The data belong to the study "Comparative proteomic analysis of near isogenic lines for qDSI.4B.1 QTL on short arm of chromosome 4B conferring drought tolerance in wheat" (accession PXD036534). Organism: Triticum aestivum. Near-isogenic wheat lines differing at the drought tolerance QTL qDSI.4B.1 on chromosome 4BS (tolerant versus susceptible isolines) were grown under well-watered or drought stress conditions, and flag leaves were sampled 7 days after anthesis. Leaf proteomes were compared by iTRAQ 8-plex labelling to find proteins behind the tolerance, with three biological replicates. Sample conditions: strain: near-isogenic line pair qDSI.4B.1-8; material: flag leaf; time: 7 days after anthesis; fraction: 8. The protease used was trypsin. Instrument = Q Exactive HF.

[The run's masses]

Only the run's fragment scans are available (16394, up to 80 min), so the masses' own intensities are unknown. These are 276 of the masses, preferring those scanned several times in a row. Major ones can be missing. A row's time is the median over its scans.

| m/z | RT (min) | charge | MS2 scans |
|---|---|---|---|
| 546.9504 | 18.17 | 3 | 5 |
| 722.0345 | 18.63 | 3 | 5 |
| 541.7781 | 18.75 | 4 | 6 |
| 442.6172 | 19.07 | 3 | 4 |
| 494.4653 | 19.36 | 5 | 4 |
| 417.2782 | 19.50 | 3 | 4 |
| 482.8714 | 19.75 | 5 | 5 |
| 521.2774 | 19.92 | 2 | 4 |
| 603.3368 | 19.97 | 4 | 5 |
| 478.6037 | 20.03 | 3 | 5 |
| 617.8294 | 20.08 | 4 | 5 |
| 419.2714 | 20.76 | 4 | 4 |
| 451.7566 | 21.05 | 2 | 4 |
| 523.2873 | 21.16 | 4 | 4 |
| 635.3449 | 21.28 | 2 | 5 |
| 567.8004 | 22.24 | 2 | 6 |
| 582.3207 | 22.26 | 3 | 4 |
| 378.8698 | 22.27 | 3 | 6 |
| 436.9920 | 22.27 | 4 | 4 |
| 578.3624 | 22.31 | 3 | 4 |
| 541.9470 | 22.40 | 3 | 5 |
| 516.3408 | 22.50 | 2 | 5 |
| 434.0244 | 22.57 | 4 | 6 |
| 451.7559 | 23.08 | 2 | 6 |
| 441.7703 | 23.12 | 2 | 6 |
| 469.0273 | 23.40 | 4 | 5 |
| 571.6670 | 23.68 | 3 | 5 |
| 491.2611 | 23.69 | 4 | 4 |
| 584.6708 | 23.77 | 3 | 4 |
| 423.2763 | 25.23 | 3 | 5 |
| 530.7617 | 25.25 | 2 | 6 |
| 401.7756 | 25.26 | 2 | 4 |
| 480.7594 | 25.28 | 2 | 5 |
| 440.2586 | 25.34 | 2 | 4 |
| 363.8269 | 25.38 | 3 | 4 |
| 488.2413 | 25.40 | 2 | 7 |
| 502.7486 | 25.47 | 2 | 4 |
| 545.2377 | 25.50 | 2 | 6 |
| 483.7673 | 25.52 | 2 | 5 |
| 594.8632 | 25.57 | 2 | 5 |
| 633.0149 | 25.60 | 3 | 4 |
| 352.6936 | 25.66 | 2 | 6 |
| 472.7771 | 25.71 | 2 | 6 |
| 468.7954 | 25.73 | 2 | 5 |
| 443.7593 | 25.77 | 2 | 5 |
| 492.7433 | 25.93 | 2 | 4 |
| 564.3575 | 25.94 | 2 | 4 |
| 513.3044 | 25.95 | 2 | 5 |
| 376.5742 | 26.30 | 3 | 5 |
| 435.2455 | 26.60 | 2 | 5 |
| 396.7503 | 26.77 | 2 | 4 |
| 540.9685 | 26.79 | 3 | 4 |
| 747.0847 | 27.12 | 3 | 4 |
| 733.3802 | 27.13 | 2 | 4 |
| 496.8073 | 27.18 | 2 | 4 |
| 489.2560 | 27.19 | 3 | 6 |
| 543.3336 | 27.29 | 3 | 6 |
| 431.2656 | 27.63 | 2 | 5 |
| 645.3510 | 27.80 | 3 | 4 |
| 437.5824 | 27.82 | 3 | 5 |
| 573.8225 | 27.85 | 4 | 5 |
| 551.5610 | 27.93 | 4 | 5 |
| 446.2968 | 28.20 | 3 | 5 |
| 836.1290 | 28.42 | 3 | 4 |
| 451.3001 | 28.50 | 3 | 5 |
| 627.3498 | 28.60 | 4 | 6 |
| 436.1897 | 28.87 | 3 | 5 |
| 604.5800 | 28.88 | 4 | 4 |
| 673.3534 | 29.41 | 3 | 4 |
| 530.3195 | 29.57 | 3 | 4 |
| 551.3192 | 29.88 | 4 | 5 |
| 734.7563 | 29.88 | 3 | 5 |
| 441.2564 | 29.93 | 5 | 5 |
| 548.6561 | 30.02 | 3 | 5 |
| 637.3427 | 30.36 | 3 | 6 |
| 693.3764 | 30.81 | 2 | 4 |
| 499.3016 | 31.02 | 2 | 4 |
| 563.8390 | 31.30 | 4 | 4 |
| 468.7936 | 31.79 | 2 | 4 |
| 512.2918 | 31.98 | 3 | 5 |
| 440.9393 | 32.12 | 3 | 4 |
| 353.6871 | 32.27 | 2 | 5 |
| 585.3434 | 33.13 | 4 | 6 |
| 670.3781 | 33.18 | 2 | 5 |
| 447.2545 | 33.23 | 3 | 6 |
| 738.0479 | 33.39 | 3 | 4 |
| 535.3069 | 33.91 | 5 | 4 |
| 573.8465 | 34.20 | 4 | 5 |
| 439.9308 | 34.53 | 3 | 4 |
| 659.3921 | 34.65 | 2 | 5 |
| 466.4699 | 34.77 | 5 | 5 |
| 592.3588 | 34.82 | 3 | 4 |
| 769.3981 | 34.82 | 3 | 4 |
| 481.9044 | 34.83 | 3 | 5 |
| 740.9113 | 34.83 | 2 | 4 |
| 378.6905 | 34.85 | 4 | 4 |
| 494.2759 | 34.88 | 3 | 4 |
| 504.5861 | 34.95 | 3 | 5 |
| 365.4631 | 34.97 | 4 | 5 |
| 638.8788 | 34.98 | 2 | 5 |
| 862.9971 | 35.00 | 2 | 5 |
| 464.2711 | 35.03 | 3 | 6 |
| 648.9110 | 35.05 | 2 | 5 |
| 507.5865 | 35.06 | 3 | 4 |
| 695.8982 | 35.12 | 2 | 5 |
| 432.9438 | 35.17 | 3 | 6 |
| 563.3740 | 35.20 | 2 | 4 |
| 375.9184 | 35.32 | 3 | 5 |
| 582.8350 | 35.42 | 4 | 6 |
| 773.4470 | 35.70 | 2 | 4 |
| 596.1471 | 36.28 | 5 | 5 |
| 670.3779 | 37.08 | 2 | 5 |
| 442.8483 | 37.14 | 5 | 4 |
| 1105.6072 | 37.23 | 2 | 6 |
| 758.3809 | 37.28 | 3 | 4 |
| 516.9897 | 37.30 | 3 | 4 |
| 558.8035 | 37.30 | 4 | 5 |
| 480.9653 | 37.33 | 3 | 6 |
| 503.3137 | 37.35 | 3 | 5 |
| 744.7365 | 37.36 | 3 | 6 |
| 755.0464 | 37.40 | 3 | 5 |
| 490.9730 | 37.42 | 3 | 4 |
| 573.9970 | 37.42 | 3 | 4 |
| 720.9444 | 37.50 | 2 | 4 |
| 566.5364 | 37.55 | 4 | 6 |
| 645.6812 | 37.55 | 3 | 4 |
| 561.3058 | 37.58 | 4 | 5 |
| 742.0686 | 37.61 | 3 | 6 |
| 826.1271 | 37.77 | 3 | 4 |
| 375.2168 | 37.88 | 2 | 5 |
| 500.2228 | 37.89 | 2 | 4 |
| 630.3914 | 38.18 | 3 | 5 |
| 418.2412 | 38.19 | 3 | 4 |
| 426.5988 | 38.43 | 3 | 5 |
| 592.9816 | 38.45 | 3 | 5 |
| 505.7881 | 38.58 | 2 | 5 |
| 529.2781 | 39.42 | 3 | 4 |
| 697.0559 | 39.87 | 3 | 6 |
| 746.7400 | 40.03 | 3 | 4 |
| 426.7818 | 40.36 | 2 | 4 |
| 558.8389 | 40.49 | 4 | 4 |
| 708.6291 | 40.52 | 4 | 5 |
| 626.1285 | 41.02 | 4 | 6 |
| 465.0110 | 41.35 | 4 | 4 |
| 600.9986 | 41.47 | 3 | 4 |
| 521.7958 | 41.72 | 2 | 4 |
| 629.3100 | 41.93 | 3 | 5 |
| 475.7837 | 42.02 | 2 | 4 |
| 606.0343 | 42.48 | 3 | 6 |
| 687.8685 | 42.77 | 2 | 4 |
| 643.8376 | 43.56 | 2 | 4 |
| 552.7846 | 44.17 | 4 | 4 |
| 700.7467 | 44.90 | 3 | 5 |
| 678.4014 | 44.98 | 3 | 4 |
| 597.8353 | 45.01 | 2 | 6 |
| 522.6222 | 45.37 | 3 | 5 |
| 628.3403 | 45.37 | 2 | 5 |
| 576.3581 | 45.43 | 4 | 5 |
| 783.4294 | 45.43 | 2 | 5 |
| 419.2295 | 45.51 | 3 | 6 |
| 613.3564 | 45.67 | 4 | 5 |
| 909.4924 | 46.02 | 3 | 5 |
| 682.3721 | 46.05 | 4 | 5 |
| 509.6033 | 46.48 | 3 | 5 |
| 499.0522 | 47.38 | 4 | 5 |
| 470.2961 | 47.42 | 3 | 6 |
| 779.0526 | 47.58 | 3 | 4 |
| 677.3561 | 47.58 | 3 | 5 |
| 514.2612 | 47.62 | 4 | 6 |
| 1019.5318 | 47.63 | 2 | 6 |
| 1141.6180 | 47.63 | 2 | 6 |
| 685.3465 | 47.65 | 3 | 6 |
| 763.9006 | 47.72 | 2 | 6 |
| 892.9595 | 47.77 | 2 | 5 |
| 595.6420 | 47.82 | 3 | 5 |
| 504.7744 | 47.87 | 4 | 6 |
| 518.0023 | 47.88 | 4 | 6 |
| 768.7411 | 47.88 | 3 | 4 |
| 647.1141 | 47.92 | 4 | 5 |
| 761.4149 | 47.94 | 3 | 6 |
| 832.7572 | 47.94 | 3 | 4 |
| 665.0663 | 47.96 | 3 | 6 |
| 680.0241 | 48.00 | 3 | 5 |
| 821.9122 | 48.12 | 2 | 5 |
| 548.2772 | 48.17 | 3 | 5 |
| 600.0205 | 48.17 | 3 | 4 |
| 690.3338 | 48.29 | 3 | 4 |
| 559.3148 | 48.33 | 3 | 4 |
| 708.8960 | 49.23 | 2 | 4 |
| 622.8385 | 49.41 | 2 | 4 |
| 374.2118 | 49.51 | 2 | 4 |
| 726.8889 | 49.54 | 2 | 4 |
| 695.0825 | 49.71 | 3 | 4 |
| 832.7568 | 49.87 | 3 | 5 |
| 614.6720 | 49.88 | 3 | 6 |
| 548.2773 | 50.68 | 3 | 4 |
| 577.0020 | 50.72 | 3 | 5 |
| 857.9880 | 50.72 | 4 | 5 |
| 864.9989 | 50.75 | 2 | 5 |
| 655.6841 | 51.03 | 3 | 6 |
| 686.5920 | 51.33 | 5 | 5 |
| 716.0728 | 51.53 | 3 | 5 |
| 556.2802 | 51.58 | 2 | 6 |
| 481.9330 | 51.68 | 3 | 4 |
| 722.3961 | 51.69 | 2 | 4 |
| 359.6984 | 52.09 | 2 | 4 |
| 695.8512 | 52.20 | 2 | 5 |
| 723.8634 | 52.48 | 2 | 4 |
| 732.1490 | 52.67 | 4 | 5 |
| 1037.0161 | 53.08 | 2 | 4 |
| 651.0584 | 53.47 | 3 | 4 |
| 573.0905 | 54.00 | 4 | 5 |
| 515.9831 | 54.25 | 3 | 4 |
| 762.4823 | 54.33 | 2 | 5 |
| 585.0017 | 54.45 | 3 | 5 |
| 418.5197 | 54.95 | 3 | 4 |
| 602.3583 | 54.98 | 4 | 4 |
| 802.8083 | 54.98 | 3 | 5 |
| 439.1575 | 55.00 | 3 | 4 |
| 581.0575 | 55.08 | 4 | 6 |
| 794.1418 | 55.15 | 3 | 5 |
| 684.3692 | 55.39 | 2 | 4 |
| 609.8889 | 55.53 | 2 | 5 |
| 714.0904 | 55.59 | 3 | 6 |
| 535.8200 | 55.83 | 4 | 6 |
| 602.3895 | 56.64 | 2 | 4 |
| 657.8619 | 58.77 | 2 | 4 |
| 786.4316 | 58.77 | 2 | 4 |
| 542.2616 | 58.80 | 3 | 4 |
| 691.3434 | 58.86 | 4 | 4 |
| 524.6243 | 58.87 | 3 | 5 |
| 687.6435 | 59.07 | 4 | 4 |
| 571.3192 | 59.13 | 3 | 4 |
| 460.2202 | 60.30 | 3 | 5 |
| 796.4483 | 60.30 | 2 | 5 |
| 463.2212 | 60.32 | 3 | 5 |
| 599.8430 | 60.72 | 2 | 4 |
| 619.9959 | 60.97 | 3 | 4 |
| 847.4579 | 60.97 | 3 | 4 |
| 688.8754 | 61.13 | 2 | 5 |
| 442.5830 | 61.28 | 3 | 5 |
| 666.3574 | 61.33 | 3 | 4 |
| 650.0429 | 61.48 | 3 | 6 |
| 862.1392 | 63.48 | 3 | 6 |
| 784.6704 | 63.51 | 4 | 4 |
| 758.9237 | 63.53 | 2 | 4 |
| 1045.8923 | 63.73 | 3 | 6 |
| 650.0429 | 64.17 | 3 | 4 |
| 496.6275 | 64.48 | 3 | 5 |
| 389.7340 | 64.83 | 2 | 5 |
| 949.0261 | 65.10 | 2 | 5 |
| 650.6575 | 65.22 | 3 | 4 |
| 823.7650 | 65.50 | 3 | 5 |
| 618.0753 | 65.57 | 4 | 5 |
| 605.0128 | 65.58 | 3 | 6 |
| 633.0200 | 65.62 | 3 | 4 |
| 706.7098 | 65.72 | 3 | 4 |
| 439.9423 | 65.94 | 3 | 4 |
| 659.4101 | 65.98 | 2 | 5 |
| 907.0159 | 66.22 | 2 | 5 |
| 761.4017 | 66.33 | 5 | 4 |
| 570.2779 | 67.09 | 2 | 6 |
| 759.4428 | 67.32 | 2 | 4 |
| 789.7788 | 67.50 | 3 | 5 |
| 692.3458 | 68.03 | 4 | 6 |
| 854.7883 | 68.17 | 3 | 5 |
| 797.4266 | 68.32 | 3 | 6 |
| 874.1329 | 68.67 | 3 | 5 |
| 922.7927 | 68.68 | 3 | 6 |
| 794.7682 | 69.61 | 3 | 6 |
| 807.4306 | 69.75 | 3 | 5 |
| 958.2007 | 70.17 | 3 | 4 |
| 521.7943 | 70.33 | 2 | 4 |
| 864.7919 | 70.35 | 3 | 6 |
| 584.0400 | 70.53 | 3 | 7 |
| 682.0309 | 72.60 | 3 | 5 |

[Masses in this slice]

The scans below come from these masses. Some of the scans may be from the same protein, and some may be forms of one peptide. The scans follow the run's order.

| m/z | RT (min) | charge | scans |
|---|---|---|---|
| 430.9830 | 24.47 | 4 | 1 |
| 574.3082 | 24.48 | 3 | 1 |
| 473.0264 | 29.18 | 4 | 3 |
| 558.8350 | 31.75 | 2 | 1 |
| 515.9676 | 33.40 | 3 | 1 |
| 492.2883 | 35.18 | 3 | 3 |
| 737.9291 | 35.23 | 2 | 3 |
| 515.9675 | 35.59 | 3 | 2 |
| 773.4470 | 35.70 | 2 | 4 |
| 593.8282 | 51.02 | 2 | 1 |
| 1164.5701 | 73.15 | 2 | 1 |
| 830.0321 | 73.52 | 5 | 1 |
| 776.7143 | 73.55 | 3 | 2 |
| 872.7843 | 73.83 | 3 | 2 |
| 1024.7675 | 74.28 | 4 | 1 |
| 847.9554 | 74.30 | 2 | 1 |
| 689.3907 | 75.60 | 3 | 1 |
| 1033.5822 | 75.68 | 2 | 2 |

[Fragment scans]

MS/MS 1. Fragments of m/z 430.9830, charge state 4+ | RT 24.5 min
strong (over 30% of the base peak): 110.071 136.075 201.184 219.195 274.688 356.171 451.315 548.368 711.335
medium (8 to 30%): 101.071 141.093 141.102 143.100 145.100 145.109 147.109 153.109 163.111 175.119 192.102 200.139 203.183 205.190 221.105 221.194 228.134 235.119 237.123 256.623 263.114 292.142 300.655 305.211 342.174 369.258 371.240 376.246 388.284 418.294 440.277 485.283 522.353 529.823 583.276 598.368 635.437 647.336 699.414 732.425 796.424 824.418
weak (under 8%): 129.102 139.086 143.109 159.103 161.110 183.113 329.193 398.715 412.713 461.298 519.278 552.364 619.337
What each peak is: 451.315 y1 +K(itraq8) | 548.368 y2 +P | 274.688 y2^2+ | 221.105 b3^2+ +RHM(ox) | 256.623 b4^2+ +A | 583.276 b5 +A | 292.142 b5^2+ | 711.335 b6 +Q | 356.171 b6^2+ | 824.418 b7 +I | 412.713 b7^2+ | 732.425 y4-H2O | 519.278 b5-CH4SO | 647.336 b6-CH4SO | 796.424 a7 | 101.071 immonium Q | 110.071 immonium H | 305.211 whole tag
Assignment: RHM(ox)AAQIFSDPK(itraq8) (prob. 98%)

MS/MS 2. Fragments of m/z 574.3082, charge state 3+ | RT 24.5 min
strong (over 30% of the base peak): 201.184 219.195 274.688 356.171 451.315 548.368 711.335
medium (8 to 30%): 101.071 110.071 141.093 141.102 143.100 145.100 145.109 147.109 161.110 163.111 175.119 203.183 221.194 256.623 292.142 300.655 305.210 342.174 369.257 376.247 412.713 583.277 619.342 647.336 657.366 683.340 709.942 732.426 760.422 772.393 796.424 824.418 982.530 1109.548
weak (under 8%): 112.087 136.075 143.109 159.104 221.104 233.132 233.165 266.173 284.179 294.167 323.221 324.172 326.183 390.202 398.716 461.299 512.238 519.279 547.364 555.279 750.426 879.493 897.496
Same neutral mass as scan 1, at another charge and at about the same time. Recurring here: scan 1's b5^2+, b6, b6^2+, b7, b7^2+, y1, y2 and y2^2+.
What each peak is: 451.315 y1 +K(itraq8) | 548.368 y2 +P | 274.688 y2^2+ | 750.426 y4 +SD | 897.496 y5 +F | 294.167 b2 +RH | 221.104 b3^2+ +M(ox) | 512.238 b4 +A | 256.623 b4^2+ | 583.277 b5 +A | 292.142 b5^2+ | 711.335 b6 +Q | 356.171 b6^2+ | 824.418 b7 +I | 412.713 b7^2+ | 879.493 y5-H2O | 519.279 b5-CH4SO | 647.336 b6-CH4SO | 760.422 b7-CH4SO | 1109.548 b10-CH4SO | 266.173 a2 | 555.279 a5 | 683.340 a6 | 796.424 a7 | 101.071 immonium Q | 110.071 immonium H | 112.087 immonium R-NH3 | 305.210 whole tag
Assignment: RHM(ox)AAQIFSDPK(itraq8) (prob. 99%)

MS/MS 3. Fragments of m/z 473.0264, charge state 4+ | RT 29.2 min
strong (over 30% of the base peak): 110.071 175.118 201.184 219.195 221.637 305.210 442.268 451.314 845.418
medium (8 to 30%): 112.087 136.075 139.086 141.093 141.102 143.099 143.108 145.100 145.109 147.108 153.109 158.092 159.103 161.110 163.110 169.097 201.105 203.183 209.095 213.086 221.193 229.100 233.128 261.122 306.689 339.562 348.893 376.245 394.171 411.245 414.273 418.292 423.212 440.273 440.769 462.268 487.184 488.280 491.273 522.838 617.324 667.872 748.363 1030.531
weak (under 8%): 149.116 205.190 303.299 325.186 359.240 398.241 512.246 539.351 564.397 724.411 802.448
What each peak is: 175.118 y1 +R | 359.240 y3 +IA | 488.280 y4 +E | 617.324 y5 +E | 748.363 y6 +M | 845.418 y7 +P | 423.212 y7^2+ | 667.872 y9^2+ +GK(itraq8) | 724.411 y10^2+ +I | 442.268 b1 +(itraq8)-H | 221.637 b1^2+ | 306.689 b3^2+ +IG | 522.838 b4^2+ +K(itraq8) | 348.893 b4^3+ | 158.092 y1-NH3 | 414.273 a1 | 487.184 int PMEE | 110.071 immonium H | 112.087 immonium R-NH3 | 305.210 whole tag
Assignment: (itraq8)-HIGK(itraq8)PMEEIAR (prob. 99%)

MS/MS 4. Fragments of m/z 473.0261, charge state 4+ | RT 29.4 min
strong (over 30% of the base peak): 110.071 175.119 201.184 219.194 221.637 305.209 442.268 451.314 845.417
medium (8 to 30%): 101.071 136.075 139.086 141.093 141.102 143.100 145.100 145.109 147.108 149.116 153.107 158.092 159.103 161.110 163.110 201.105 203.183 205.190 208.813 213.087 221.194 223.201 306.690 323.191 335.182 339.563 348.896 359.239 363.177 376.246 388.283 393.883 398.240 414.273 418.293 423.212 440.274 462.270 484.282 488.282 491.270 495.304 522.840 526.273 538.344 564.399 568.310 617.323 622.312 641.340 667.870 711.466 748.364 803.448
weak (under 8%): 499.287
Same precursor as scan 3 and at about the same time. Recurring here: scan 3's y1, y3, y4, y5, y6, y7, y7^2+ and y9^2+.
What each peak is: 175.119 y1 +R | 359.239 y3 +IA | 488.282 y4 +E | 617.323 y5 +E | 748.364 y6 +M | 845.417 y7 +P | 423.212 y7^2+ | 667.870 y9^2+ +GK(itraq8) | 442.268 b1 +(itraq8)-H | 221.637 b1^2+ | 306.690 b3^2+ +IG | 522.840 b4^2+ +K(itraq8) | 348.896 b4^3+ | 158.092 y1-NH3 | 414.273 a1 | 110.071 immonium H | 305.209 whole tag
Assignment: (itraq8)-HIGK(itraq8)PMEEIAR (prob. 99%)

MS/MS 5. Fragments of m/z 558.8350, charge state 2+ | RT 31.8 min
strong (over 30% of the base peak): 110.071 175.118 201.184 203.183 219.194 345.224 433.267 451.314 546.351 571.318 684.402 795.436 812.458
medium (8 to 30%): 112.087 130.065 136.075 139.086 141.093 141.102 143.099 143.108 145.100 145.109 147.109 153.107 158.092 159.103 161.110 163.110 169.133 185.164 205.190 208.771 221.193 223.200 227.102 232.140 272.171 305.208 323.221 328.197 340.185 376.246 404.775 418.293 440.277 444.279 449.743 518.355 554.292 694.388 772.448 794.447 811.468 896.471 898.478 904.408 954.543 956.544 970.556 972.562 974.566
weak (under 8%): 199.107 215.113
What each peak is: 175.118 y1 +R | 232.140 y2 +G | 345.224 y3 +I | 571.318 y5 +PE | 684.402 y6 +L | 433.267 b1 +(itraq8)-Q | 546.351 b2 +L | 772.448 b4 +PE | 158.092 y1-NH3 | 215.113 y2-NH3 | 328.197 y3-NH3 | 554.292 y5-NH3 | 518.355 a2 | 340.185 int LPE | 112.087 immonium R-NH3
Assignment: (itraq8)-QLPEIGR (prob. 80%)

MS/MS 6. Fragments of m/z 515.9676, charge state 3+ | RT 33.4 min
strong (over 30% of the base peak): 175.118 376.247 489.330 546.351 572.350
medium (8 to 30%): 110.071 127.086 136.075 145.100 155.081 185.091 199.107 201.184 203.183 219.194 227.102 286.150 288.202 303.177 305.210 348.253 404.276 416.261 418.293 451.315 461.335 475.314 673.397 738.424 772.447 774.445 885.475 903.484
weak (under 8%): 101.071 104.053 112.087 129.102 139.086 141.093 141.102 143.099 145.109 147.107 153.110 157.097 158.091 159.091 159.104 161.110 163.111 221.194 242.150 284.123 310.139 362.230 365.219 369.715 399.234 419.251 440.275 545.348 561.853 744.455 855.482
What each peak is: 175.118 y1 +R | 303.177 y2 +Q | 416.261 y3 +I | 572.350 y5 +GV | 673.397 y6 +T | 774.445 y7 +T | 903.484 y8 +E | 376.247 b1 +(itraq8)-A | 489.330 b2 +L | 546.351 b3 +G | 772.447 b5 +PE | 158.091 y1-NH3 | 286.150 y2-NH3 | 399.234 y3-NH3 | 885.475 y8-H2O | 855.482 b6-H2O | 348.253 a1 | 461.335 a2 | 744.455 a5 | 127.086 int GP-CO | 129.102 int GV-CO | 155.081 int GP | 157.097 int GV | 199.107 int PE-CO | 227.102 int PE | 242.150 int IQ | 284.123 int GPE | 101.071 immonium Q | 112.087 immonium R-NH3 | 305.210 whole tag
Assignment: (itraq8)-ALGPETTGVIQR (prob. 99%)

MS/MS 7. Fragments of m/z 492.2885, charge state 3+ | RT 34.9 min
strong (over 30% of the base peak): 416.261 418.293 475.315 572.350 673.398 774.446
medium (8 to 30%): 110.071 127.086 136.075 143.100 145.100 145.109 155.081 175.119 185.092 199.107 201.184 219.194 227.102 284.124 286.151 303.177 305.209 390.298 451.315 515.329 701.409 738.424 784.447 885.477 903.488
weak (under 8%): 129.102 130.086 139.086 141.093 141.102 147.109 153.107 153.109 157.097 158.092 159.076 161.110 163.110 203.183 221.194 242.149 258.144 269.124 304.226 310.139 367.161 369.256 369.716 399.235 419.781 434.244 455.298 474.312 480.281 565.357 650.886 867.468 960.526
Against scan 6, the neutral mass is about 71.04 Da lighter. Recurring here: that scan's y1, y2, y3, y5, y6, y7 and y8. Moved by the same mass: that scan's b2 to 418.293 (b1 here), b3 to 475.315 (b2 here), b5 to 701.409 (b4 here).
What each peak is: 175.119 y1 +R | 303.177 y2 +Q | 416.261 y3 +I | 515.329 y4 +V | 572.350 y5 +G | 673.398 y6 +T | 774.446 y7 +T | 903.488 y8 +E | 418.293 b1 +(itraq8)-L | 475.315 b2 +G | 701.409 b4 +PE | 960.526 b7 +TTG | 158.092 y1-NH3 | 286.151 y2-NH3 | 399.235 y3-NH3 | 885.477 y8-H2O | 784.447 b5-H2O | 390.298 a1 | 127.086 int GP-CO | 129.102 int GV-CO | 155.081 int GP | 157.097 int GV | 159.076 int TG | 199.107 int PE-CO | 227.102 int PE | 242.149 int IQ | 258.144 int TGV | 284.124 int GPE | 305.209 whole tag
Assignment: (itraq8)-LGPETTGVIQR (prob. 99%)

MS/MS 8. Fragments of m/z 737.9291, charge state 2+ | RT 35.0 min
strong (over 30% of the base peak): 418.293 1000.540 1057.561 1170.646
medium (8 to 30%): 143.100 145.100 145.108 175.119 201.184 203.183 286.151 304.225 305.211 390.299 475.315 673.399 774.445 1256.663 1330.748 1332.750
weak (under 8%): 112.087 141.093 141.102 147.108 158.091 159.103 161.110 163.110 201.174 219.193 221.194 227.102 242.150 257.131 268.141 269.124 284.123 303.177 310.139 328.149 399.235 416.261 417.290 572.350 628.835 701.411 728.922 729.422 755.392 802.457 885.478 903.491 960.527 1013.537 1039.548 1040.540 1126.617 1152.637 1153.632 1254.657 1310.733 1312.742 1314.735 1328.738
The same neutral mass as scan 7, at another charge and at about the same time. Recurring here: that scan's b4, b7, y1, y2, y3, y5, y6 and y7.
What each peak is: 175.119 y1 +R | 303.177 y2 +Q | 416.261 y3 +I | 572.350 y5 +GV | 673.399 y6 +T | 774.445 y7 +T | 1000.540 y9 +PE | 1057.561 y10 +G | 418.293 b1 +(itraq8)-L | 475.315 b2 +G | 701.411 b4 +PE | 802.457 b5 +T | 960.527 b7 +TG | 158.091 y1-NH3 | 286.151 y2-NH3 | 399.235 y3-NH3 | 885.478 y8-H2O | 1039.548 y10-H2O | 1040.540 y10-NH3 | 390.299 a1 | 728.922 parent-H2O^2+ | 729.422 parent-NH3^2+ | 227.102 int PE | 242.150 int IQ | 284.123 int GPE | 310.139 int PET-H2O | 328.149 int PET | 112.087 immonium R-NH3 | 305.211 whole tag
Assignment: (itraq8)-LGPETTGVIQR (prob. 99%)

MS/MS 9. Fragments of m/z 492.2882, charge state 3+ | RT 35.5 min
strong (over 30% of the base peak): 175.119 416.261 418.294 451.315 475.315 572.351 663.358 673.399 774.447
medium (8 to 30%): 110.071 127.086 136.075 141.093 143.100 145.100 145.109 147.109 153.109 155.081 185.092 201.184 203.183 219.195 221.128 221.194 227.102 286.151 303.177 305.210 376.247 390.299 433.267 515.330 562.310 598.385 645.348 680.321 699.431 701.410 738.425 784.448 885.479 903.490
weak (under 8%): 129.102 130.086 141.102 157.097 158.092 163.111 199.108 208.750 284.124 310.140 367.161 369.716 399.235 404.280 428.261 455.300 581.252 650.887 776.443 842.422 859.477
Same neutral mass as scan 8, in a different charge state and at about the same time. Shared peaks include that scan's b2, b4, y1, y2, y3, y5, y6 and y7.
What each peak is: 175.119 y1 +R | 303.177 y2 +Q | 416.261 y3 +I | 515.330 y4 +V | 572.351 y5 +G | 673.399 y6 +T | 774.447 y7 +T | 903.490 y8 +E | 418.294 b1 +(itraq8)-L | 475.315 b2 +G | 701.410 b4 +PE | 158.092 y1-NH3 | 286.151 y2-NH3 | 399.235 y3-NH3 | 885.479 y8-H2O | 784.448 b5-H2O | 390.299 a1 | 127.086 int GP-CO | 129.102 int GV-CO | 155.081 int GP | 157.097 int GV | 199.108 int PE-CO | 227.102 int PE | 284.124 int GPE
Assignment: (itraq8)-LGPETTGVIQR (prob. 99%)

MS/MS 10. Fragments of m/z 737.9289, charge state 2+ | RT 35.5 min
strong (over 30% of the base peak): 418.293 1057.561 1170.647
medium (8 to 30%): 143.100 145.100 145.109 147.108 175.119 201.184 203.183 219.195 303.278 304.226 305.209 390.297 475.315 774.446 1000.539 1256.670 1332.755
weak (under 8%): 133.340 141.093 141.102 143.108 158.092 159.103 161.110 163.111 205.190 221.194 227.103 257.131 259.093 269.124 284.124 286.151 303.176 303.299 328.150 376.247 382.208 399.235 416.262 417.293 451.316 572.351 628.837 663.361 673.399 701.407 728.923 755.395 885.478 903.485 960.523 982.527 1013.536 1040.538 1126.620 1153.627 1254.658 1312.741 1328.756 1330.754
The same precursor as scan 8. The peaks in common include that scan's y1, y2, y3, y5, y6, y7, y9 and y10.
What each peak is: 175.119 y1 +R | 303.176 y2 +Q | 416.262 y3 +I | 572.351 y5 +GV | 673.399 y6 +T | 774.446 y7 +T | 903.485 y8 +E | 1000.539 y9 +P | 1057.561 y10 +G | 418.293 b1 +(itraq8)-L | 475.315 b2 +G | 701.407 b4 +PE | 960.523 b7 +TTG | 158.092 y1-NH3 | 286.151 y2-NH3 | 399.235 y3-NH3 | 885.478 y8-H2O | 982.527 y9-H2O | 1040.538 y10-NH3 | 390.297 a1 | 728.923 parent-H2O^2+ | 227.103 int PE | 284.124 int GPE | 328.150 int PET | 305.209 whole tag
Assignment: (itraq8)-LGPETTGVIQR (prob. 99%)

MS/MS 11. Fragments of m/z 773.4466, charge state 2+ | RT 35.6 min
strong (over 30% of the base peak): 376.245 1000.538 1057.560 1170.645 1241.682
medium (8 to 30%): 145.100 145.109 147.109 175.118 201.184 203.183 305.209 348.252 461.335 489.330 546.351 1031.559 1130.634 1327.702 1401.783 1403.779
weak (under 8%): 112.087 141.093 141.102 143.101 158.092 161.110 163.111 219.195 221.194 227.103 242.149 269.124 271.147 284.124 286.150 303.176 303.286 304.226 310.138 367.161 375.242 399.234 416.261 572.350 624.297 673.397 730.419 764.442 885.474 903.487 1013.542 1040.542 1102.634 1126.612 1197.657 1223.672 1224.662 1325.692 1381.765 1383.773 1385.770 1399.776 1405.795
The same neutral mass as scan 6, at another charge, but 2 min later. Shared peaks include scan 6's b2, b3, y1, y2, y3, y5, y6 and y8.
What each peak is: 175.118 y1 +R | 303.176 y2 +Q | 416.261 y3 +I | 572.350 y5 +GV | 673.397 y6 +T | 903.487 y8 +ET | 1000.538 y9 +P | 1057.560 y10 +G | 1170.645 y11 +L | 376.245 b1 +(itraq8)-A | 489.330 b2 +L | 546.351 b3 +G | 1031.559 b8 | 1130.634 b9 +V | 158.092 y1-NH3 | 286.150 y2-NH3 | 399.234 y3-NH3 | 885.474 y8-H2O | 1040.542 y10-NH3 | 348.252 a1 | 461.335 a2 | 1102.634 a9 | 764.442 parent-H2O^2+ | 227.103 int PE | 242.149 int IQ | 284.124 int GPE | 112.087 immonium R-NH3 | 305.209 whole tag
Assignment: (itraq8)-ALGPETTGVIQR (prob. 99%)

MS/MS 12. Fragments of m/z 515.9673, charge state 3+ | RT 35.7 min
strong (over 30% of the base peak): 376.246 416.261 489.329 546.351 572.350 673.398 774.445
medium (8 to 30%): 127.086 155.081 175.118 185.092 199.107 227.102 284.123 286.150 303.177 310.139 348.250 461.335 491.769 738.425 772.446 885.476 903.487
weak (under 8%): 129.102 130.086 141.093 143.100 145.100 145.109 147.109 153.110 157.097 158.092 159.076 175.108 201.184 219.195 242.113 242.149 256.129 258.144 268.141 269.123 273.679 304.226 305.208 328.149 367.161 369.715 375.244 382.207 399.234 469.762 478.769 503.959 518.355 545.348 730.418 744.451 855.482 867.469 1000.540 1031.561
The same precursor as scan 6, but 2 min later. Shared peaks include that scan's b5, y1, y2, y3, y5, y6, y7 and y8.
What each peak is: 175.118 y1 +R | 303.177 y2 +Q | 416.261 y3 +I | 572.350 y5 +GV | 673.398 y6 +T | 774.445 y7 +T | 903.487 y8 +E | 1000.540 y9 +P | 376.246 b1 +(itraq8)-A | 489.329 b2 +L | 546.351 b3 +G | 772.446 b5 +PE | 1031.561 b8 +TTG | 158.092 y1-NH3 | 286.150 y2-NH3 | 399.234 y3-NH3 | 885.476 y8-H2O | 491.769 y9-H2O^2+ | 855.482 b6-H2O | 348.250 a1 | 461.335 a2 | 518.355 a3 | 744.451 a5 | 127.086 int GP-CO | 129.102 int GV-CO | 155.081 int GP | 157.097 int GV | 159.076 int TG | 199.107 int PE-CO | 227.102 int PE | 242.149 int IQ | 258.144 int TGV | 284.123 int GPE | 310.139 int PET-H2O | 328.149 int PET
Assignment: (itraq8)-ALGPETTGVIQR (prob. 99%)

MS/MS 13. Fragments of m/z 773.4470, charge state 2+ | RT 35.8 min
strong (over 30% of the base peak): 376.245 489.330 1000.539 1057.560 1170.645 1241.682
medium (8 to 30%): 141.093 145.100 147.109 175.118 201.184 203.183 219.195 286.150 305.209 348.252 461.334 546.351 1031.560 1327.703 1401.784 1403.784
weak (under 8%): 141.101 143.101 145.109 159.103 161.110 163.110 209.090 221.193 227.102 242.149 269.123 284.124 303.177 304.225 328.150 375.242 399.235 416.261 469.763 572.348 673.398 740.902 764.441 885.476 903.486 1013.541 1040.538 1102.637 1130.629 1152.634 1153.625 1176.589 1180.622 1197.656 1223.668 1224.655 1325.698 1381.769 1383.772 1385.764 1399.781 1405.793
The same neutral mass as scan 12, in a different charge state and at about the same time. The peaks in common include that scan's b8, y1, y2, y3, y5, y6, y8 and y9.
What each peak is: 175.118 y1 +R | 303.177 y2 +Q | 416.261 y3 +I | 572.348 y5 +GV | 673.398 y6 +T | 903.486 y8 +ET | 1000.539 y9 +P | 1057.560 y10 +G | 1170.645 y11 +L | 376.245 b1 +(itraq8)-A | 489.330 b2 +L | 546.351 b3 +G | 1031.560 b8 | 1130.629 b9 +V | 286.150 y2-NH3 | 399.235 y3-NH3 | 885.476 y8-H2O | 1040.538 y10-NH3 | 1152.634 y11-H2O | 1153.625 y11-NH3 | 1013.541 b8-H2O | 348.252 a1 | 461.334 a2 | 1102.637 a9 | 764.441 parent-H2O^2+ | 209.090 int PE-H2O | 227.102 int PE | 242.149 int IQ | 284.124 int GPE | 328.150 int PET | 305.209 whole tag
Assignment: (itraq8)-ALGPETTGVIQR (prob. 99%)

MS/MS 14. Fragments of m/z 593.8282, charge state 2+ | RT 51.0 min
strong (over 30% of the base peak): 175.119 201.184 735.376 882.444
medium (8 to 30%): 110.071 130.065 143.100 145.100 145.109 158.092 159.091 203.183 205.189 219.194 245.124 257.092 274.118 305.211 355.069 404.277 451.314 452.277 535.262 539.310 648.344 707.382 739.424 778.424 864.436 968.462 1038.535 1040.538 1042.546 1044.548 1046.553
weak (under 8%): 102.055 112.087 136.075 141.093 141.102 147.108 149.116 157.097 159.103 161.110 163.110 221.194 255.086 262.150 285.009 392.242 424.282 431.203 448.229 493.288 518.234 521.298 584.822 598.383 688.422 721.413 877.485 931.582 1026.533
What each peak is: 175.119 y1 +R | 262.150 y2 +S | 448.229 y3 +W | 535.262 y4 +S | 648.344 y5 +I | 735.376 y6 +S | 452.277 b1 +(itraq8)-F | 539.310 b2 +S | 739.424 b4 +IS | 158.092 y1-NH3 | 245.124 y2-NH3 | 431.203 y3-NH3 | 518.234 y4-NH3 | 521.298 b2-H2O | 721.413 b4-H2O | 424.282 a1 | 584.822 parent-H2O^2+ | 112.087 immonium R-NH3 | 159.091 immonium W | 305.211 whole tag
Assignment: (itraq8)-FSISWSR (prob. 50%); alternatively (itraq8)-FSLSWSR (prob. 50%)

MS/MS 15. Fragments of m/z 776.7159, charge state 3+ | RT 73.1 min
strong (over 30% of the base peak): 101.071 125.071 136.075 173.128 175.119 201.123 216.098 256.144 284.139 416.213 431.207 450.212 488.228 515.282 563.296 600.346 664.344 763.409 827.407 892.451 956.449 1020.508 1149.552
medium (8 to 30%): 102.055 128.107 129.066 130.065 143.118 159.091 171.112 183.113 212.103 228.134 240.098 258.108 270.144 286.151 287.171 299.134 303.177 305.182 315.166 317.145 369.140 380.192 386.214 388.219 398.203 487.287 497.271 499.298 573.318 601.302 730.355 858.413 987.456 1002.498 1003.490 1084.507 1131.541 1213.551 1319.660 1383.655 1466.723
What each peak is: 175.119 y1 +R | 303.177 y2 +Q | 450.212 y3 +M(ox) | 563.296 y4 +L | 664.344 y5 +T | 827.407 y6 +Y | 956.449 y7 +E | 1084.507 y8 +Q | 1213.551 y9 +E | 1383.655 y11 +GI | 201.123 b2 +VT | 416.213 b4 +SQ | 515.282 b5 +V | 1002.498 b9 | 286.151 y2-NH3 | 386.214 y3-CH4SO | 499.298 y4-CH4SO | 600.346 y5-CH4SO | 763.409 y6-CH4SO | 892.451 y7-CH4SO | 1020.508 y8-CH4SO | 1149.552 y9-CH4SO | 1319.660 y11-CH4SO | 1466.723 y12-CH4SO | 183.113 b2-H2O | 270.144 b3-H2O | 398.203 b4-H2O | 497.271 b5-H2O | 173.128 a2 | 388.219 a4 | 487.287 a5 | 299.134 int TSQ-H2O | 315.166 int SQV | 317.145 int TSQ | 431.207 int PWF | 488.228 int PWFG | 730.355 int PWFGIE | 101.071 immonium Q | 102.055 immonium E | 136.075 immonium Y | 159.091 immonium W
Assignment: VTSQVPWFGIEQEYTLM(ox)QR (prob. 99%)

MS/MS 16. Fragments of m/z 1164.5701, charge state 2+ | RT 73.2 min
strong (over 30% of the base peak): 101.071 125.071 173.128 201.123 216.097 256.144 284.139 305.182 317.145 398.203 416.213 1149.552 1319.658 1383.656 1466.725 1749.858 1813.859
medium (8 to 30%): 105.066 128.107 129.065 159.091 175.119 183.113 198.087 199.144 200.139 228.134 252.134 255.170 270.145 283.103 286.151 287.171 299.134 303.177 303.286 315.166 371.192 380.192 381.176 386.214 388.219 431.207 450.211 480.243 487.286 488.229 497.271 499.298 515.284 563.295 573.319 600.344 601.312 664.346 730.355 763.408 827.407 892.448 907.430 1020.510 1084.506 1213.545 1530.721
The same neutral mass as scan 15, in a different charge state and at about the same time. The peaks in common include that scan's y2, y3, y4, y5, y6, y8, y9 and y11.
What each peak is: 175.119 y1 +R | 303.177 y2 +Q | 450.211 y3 +M(ox) | 563.295 y4 +L | 664.346 y5 +T | 827.407 y6 +Y | 1084.506 y8 +QE | 1213.545 y9 +E | 1383.656 y11 +GI | 1530.721 y12 +F | 1813.859 y14 +PW | 907.430 y14^2+ | 201.123 b2 +VT | 416.213 b4 +SQ | 515.284 b5 +V | 286.151 y2-NH3 | 386.214 y3-CH4SO | 499.298 y4-CH4SO | 600.344 y5-CH4SO | 763.408 y6-CH4SO | 892.448 y7-CH4SO | 1020.510 y8-CH4SO | 1149.552 y9-CH4SO | 1319.658 y11-CH4SO | 1466.725 y12-CH4SO | 1749.858 y14-CH4SO | 183.113 b2-H2O | 270.145 b3-H2O | 398.203 b4-H2O | 497.271 b5-H2O | 173.128 a2 | 388.219 a4 | 487.286 a5 | 299.134 int TSQ-H2O | 315.166 int SQV | 317.145 int TSQ | 371.192 int IEQ | 431.207 int PWF | 488.229 int PWFG | 601.312 int PWFGI | 730.355 int PWFGIE | 101.071 immonium Q | 159.091 immonium W
Assignment: VTSQVPWFGIEQEYTLM(ox)QR (prob. 99%)

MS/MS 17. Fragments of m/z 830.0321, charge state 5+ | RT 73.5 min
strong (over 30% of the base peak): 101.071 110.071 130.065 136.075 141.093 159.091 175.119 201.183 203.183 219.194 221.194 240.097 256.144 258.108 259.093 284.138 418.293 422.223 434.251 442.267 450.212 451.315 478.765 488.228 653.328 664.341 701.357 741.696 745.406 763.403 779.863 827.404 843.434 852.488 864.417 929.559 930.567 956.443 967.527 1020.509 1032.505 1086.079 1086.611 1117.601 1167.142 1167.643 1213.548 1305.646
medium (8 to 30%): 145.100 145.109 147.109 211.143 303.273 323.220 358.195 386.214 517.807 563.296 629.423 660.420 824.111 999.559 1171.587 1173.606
What each peak is: 175.119 y1 +R | 450.212 y3 +M(ox)Q | 563.296 y4 +L | 664.341 y5 +T | 827.404 y6 +Y | 956.443 y7 +E | 1213.548 y9 +EQ | 701.357 y27^5+ | 442.267 b1 +(itraq8)-H | 358.195 b4^2+ +MAA | 843.434 b5 +Q | 422.223 b5^2+ | 478.765 b6^2+ +I | 1305.646 b9 +FSD | 653.328 b9^2+ | 967.527 b12^2+ +PK(itraq8)V | 1117.601 b15^2+ +TAQ | 745.406 b15^3+ | 1167.142 b16^2+ +V | 386.214 y3-CH4SO | 763.403 y6-CH4SO | 1020.509 y8-CH4SO | 1173.606 b8-NH3 | 488.228 int PWFG | 629.423 int PK(itraq8)V | 101.071 immonium Q | 110.071 immonium H | 136.075 immonium Y | 159.091 immonium W | 1167.643 b16^2+ isotope
Assignment: (itraq8)-HMAAQIFSDPK(itraq8)VTAQVPWFGIEQEYTLM(ox)QR (prob. 99%)

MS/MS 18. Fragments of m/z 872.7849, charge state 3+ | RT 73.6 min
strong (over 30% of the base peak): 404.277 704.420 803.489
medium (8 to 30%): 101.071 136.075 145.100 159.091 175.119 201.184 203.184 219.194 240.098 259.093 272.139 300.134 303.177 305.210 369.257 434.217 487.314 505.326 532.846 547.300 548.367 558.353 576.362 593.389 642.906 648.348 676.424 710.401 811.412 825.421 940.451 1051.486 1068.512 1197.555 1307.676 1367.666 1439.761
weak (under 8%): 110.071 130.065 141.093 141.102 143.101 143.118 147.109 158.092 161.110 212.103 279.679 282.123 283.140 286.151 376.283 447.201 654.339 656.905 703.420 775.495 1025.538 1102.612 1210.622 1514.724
What each peak is: 175.119 y1 +R | 303.177 y2 +Q | 434.217 y3 +M | 547.300 y4 +L | 648.348 y5 +T | 811.412 y6 +Y | 940.451 y7 +E | 1068.512 y8 +Q | 1197.555 y9 +E | 1367.666 y11 +GI | 1514.724 y12 +F | 404.277 b1 +(itraq8)-V | 505.326 b2 +T | 1102.612 b7 | 158.092 y1-NH3 | 286.151 y2-NH3 | 1051.486 y8-NH3 | 487.314 b2-H2O | 376.283 a1 | 101.071 immonium Q | 136.075 immonium Y | 159.091 immonium W | 305.210 whole tag
Assignment: (itraq8)-VTSQVPWFGIEQEYTLMQR (prob. 99%)

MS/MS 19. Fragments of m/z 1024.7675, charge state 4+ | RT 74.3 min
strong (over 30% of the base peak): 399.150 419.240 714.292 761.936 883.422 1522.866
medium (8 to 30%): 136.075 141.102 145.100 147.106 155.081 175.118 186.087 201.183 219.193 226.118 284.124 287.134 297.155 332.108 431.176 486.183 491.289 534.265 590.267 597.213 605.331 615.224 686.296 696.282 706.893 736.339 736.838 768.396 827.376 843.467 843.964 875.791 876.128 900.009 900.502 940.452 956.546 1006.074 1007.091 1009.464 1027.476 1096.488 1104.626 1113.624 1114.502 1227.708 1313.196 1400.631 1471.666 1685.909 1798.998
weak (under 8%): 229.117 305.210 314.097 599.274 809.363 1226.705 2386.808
What each peak is: 175.118 y1 +R | 419.240 y3 +PF | 534.265 y4 +D | 1113.624 y6 +FK(itraq8) | 1226.705 y7 +I | 1522.866 y10 +PQA | 761.936 y10^2+ | 1685.909 y11 +Y | 843.467 y11^2+ | 1798.998 y12 +L | 900.009 y12^2+ | 956.546 y13^2+ +I | 1006.074 y14^2+ +V | 1313.196 y20^2+ | 875.791 y20^3+ | 491.289 b1 +(itraq8)-W | 605.331 b2 +N | 768.396 b3 +Y | 883.422 b4 +D | 940.452 b5 +G | 1027.476 b6 +S | 1114.502 b7 +S | 1400.631 b10 +TGQ | 1471.666 b11 +A | 1009.464 b6-H2O | 1096.488 b7-H2O | 155.081 int PG | 186.087 int GQ | 226.118 int PQ | 229.117 int EV | 284.124 int PGE | 287.134 int TGQ | 297.155 int QAP | 314.097 int EDS-H2O | 332.108 int EDS | 399.150 int PGED | 431.176 int DSEV | 486.183 int PGEDS | 615.224 int PGEDSE | 136.075 immonium Y | 305.210 whole tag | 843.964 y11^2+ isotope | 876.128 y20^3+ isotope | 1227.708 y7 isotope
Assignment: (itraq8)-WNYDGSSTGQAPGEDSEVILYPQAIFK(itraq8)DPFR (prob. 99%)

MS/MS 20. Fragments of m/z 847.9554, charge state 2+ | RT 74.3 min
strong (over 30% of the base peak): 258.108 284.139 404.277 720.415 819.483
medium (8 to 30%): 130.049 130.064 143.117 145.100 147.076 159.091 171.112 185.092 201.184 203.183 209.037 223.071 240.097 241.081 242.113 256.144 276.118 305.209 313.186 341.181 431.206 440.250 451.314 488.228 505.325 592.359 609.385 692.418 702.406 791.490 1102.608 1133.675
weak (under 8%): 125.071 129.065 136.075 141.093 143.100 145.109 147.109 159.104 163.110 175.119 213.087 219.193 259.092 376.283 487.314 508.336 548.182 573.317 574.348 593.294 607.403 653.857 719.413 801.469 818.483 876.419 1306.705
Against scan 18, the neutral mass is about 921.44 Da lighter. The peaks in common include scan 18's b1, b2 and b7. Shifted by that mass: that scan's y8 to 147.076 (y1 here), y9 to 276.118 (y2 here), y12 to 593.294 (y5 here).
What each peak is: 147.076 y1 +Q | 276.118 y2 +E | 593.294 y5 +FGI | 876.419 y7 +PW | 404.277 b1 +(itraq8)-V | 505.325 b2 +T | 592.359 b3 +S | 720.415 b4 +Q | 819.483 b5 +V | 1102.608 b7 +PW | 1306.705 b9 +FG | 129.065 y1-H2O | 130.049 y1-NH3 | 258.108 y2-H2O | 259.092 y2-NH3 | 487.314 b2-H2O | 574.348 b3-H2O | 702.406 b4-H2O | 801.469 b5-H2O | 376.283 a1 | 692.418 a4 | 791.490 a5 | 143.117 int GI-CO | 171.112 int GI | 256.144 int PW-CO | 284.139 int PW | 431.206 int PWF | 488.228 int PWFG | 159.091 immonium W | 305.209 whole tag
Assignment: (itraq8)-VTSQVPWFGIEQ (prob. 99%)

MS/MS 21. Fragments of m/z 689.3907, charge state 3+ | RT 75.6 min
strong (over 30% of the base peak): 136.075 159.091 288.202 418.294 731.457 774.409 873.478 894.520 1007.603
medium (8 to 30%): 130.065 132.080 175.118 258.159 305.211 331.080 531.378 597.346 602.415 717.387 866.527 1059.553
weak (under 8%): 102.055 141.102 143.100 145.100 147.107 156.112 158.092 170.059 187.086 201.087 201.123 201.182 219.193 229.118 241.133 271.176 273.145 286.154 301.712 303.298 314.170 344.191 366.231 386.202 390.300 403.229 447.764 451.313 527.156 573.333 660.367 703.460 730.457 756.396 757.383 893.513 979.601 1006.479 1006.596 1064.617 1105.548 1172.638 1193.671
What each peak is: 175.118 y1 +R | 288.202 y2 +L | 403.229 y3 +D | 573.333 y5 +GI | 660.367 y6 +S | 717.387 y7 +G | 774.409 y8 +G | 873.478 y9 +V | 1059.553 y10 +W | 1172.638 y11 +I | 418.294 b1 +(itraq8)-I | 531.378 b2 +I | 602.415 b3 +A | 731.457 b4 +E | 894.520 b5 +Y | 1007.603 b6 +I | 158.092 y1-NH3 | 271.176 y2-NH3 | 386.202 y3-NH3 | 756.396 y8-H2O | 757.383 y8-NH3 | 390.300 a1 | 703.460 a4 | 866.527 a5 | 201.087 int AE | 201.123 int ID-CO | 229.118 int ID | 258.159 int WV-CO | 286.154 int WV | 314.170 int IAE | 102.055 immonium E | 136.075 immonium Y | 159.091 immonium W | 305.211 whole tag
Assignment: (itraq8)-IIAEYIWVGGSGIDLR (prob. 99%)

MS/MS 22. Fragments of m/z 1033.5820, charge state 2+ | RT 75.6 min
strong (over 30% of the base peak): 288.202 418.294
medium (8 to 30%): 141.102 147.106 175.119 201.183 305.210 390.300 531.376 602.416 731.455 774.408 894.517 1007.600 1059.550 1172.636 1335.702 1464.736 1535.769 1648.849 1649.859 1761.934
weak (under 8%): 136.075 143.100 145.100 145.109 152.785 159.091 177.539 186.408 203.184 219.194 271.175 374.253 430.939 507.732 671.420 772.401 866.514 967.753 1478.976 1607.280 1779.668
The same neutral mass as scan 21, in a different charge state and at about the same time. Recurring here: that scan's b4, b5, b6, y1, y2, y8, y10 and y11.
What each peak is: 175.119 y1 +R | 288.202 y2 +L | 774.408 y8 | 1059.550 y10 +WV | 1172.636 y11 +I | 1335.702 y12 +Y | 1464.736 y13 +E | 1535.769 y14 +A | 1648.849 y15 +I | 418.294 b1 +(itraq8)-I | 531.376 b2 +I | 602.416 b3 +A | 731.455 b4 +E | 894.517 b5 +Y | 1007.600 b6 +I | 271.175 y2-NH3 | 390.300 a1 | 136.075 immonium Y | 159.091 immonium W | 305.210 whole tag | 1649.859 y15 isotope
Assignment: (itraq8)-IIAEYIWVGGSGIDLR (prob. 99%)

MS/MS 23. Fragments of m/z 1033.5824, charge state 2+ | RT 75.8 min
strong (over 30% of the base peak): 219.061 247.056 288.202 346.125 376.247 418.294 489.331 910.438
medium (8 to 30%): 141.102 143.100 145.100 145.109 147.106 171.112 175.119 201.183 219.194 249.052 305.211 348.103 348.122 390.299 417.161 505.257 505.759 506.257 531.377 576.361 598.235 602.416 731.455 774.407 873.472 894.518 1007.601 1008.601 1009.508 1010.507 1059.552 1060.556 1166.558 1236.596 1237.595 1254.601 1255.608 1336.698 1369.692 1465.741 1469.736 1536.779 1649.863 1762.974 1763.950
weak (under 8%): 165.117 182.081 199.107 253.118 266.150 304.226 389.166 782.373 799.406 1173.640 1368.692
The same neutral mass as scan 21, in a different charge state and at about the same time. Recurring here: that scan's b4, b5, b6, y1, y2, y8, y9 and y10.
What each peak is: 175.119 y1 +R | 288.202 y2 +L | 774.407 y8 | 873.472 y9 +V | 1059.552 y10 +W | 418.294 b1 +(itraq8)-I | 531.377 b2 +I | 602.416 b3 +A | 731.455 b4 +E | 894.518 b5 +Y | 1007.601 b6 +I | 390.299 a1 | 305.211 whole tag
Assignment: (itraq8)-IIAEYIWVGGSGIDLR (prob. 99%)

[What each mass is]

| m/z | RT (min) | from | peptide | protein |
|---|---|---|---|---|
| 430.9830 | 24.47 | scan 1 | RHM(ox)AAQIFSDPK(itraq8) | Glutamine synthetase (A0A9R1E6Q3) |
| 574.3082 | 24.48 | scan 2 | RHM(ox)AAQIFSDPK(itraq8) | Glutamine synthetase (A0A9R1E6Q3) |
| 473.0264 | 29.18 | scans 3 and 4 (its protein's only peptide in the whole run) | (itraq8)-HIGK(itraq8)PMEEIAR | ATP-dependent Clp protease proteolytic subunit (A0A9R1FW15) (rests on one peptide) |
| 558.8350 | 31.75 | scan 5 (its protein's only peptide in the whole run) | (itraq8)-QLPEIGR (uncertain) | Sec-independent protein translocase protein TATA, chloroplastic (A0A3B6MYX2), if the peptide is right (rests on one peptide) |
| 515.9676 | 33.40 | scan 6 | (itraq8)-ALGPETTGVIQR | Glutamine synthetase (A0A9R1E6Q3) |
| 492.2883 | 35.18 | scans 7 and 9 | (itraq8)-LGPETTGVIQR | Glutamine synthetase (A0A9R1E6Q3) |
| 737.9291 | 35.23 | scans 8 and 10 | (itraq8)-LGPETTGVIQR | Glutamine synthetase (A0A9R1E6Q3) |
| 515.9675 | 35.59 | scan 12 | (itraq8)-ALGPETTGVIQR | Glutamine synthetase (A0A9R1E6Q3) |
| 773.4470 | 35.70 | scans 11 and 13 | (itraq8)-ALGPETTGVIQR | Glutamine synthetase (A0A9R1E6Q3) |
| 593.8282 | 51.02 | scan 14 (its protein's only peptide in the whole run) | (itraq8)-FSISWSR (I or L uncertain) | GLU1B (or a close relative) (rests on one peptide) |
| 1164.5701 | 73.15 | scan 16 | VTSQVPWFGIEQEYTLM(ox)QR | a variant or close relative of Glutamine synthetase (A0A9R1E6Q3) |
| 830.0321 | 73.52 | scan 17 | (itraq8)-HMAAQIFSDPK(itraq8)VTAQVPWFGIEQEYTLM(ox)QR | Glutamine synthetase (A0A9R1E6Q3) |
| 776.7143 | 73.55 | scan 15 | VTSQVPWFGIEQEYTLM(ox)QR | a variant or close relative of Glutamine synthetase (A0A9R1E6Q3) |
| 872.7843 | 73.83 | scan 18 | (itraq8)-VTSQVPWFGIEQEYTLMQR | a variant or close relative of Glutamine synthetase (A0A9R1E6Q3) |
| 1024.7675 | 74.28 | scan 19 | (itraq8)-WNYDGSSTGQAPGEDSEVILYPQAIFK(itraq8)DPFR | Glutamine synthetase (A0A9R1E6Q3) |
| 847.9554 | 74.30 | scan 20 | (itraq8)-VTSQVPWFGIEQ | a variant or close relative of Glutamine synthetase (A0A9R1E6Q3) |
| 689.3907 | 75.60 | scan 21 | (itraq8)-IIAEYIWVGGSGIDLR | Glutamine synthetase (A0A9R1E6Q3) |
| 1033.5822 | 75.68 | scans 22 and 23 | (itraq8)-IIAEYIWVGGSGIDLR | Glutamine synthetase (A0A9R1E6Q3) |

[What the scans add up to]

- Scans 1, 2, 6, 7, 8, 9, 10, 11, 12, 13, 15, 16, 17, 18, 19, 20, 21, 22 and 23: 8 peptides of Glutamine synthetase (CFC21_019454, A0A9R1E6Q3) or of its close relatives.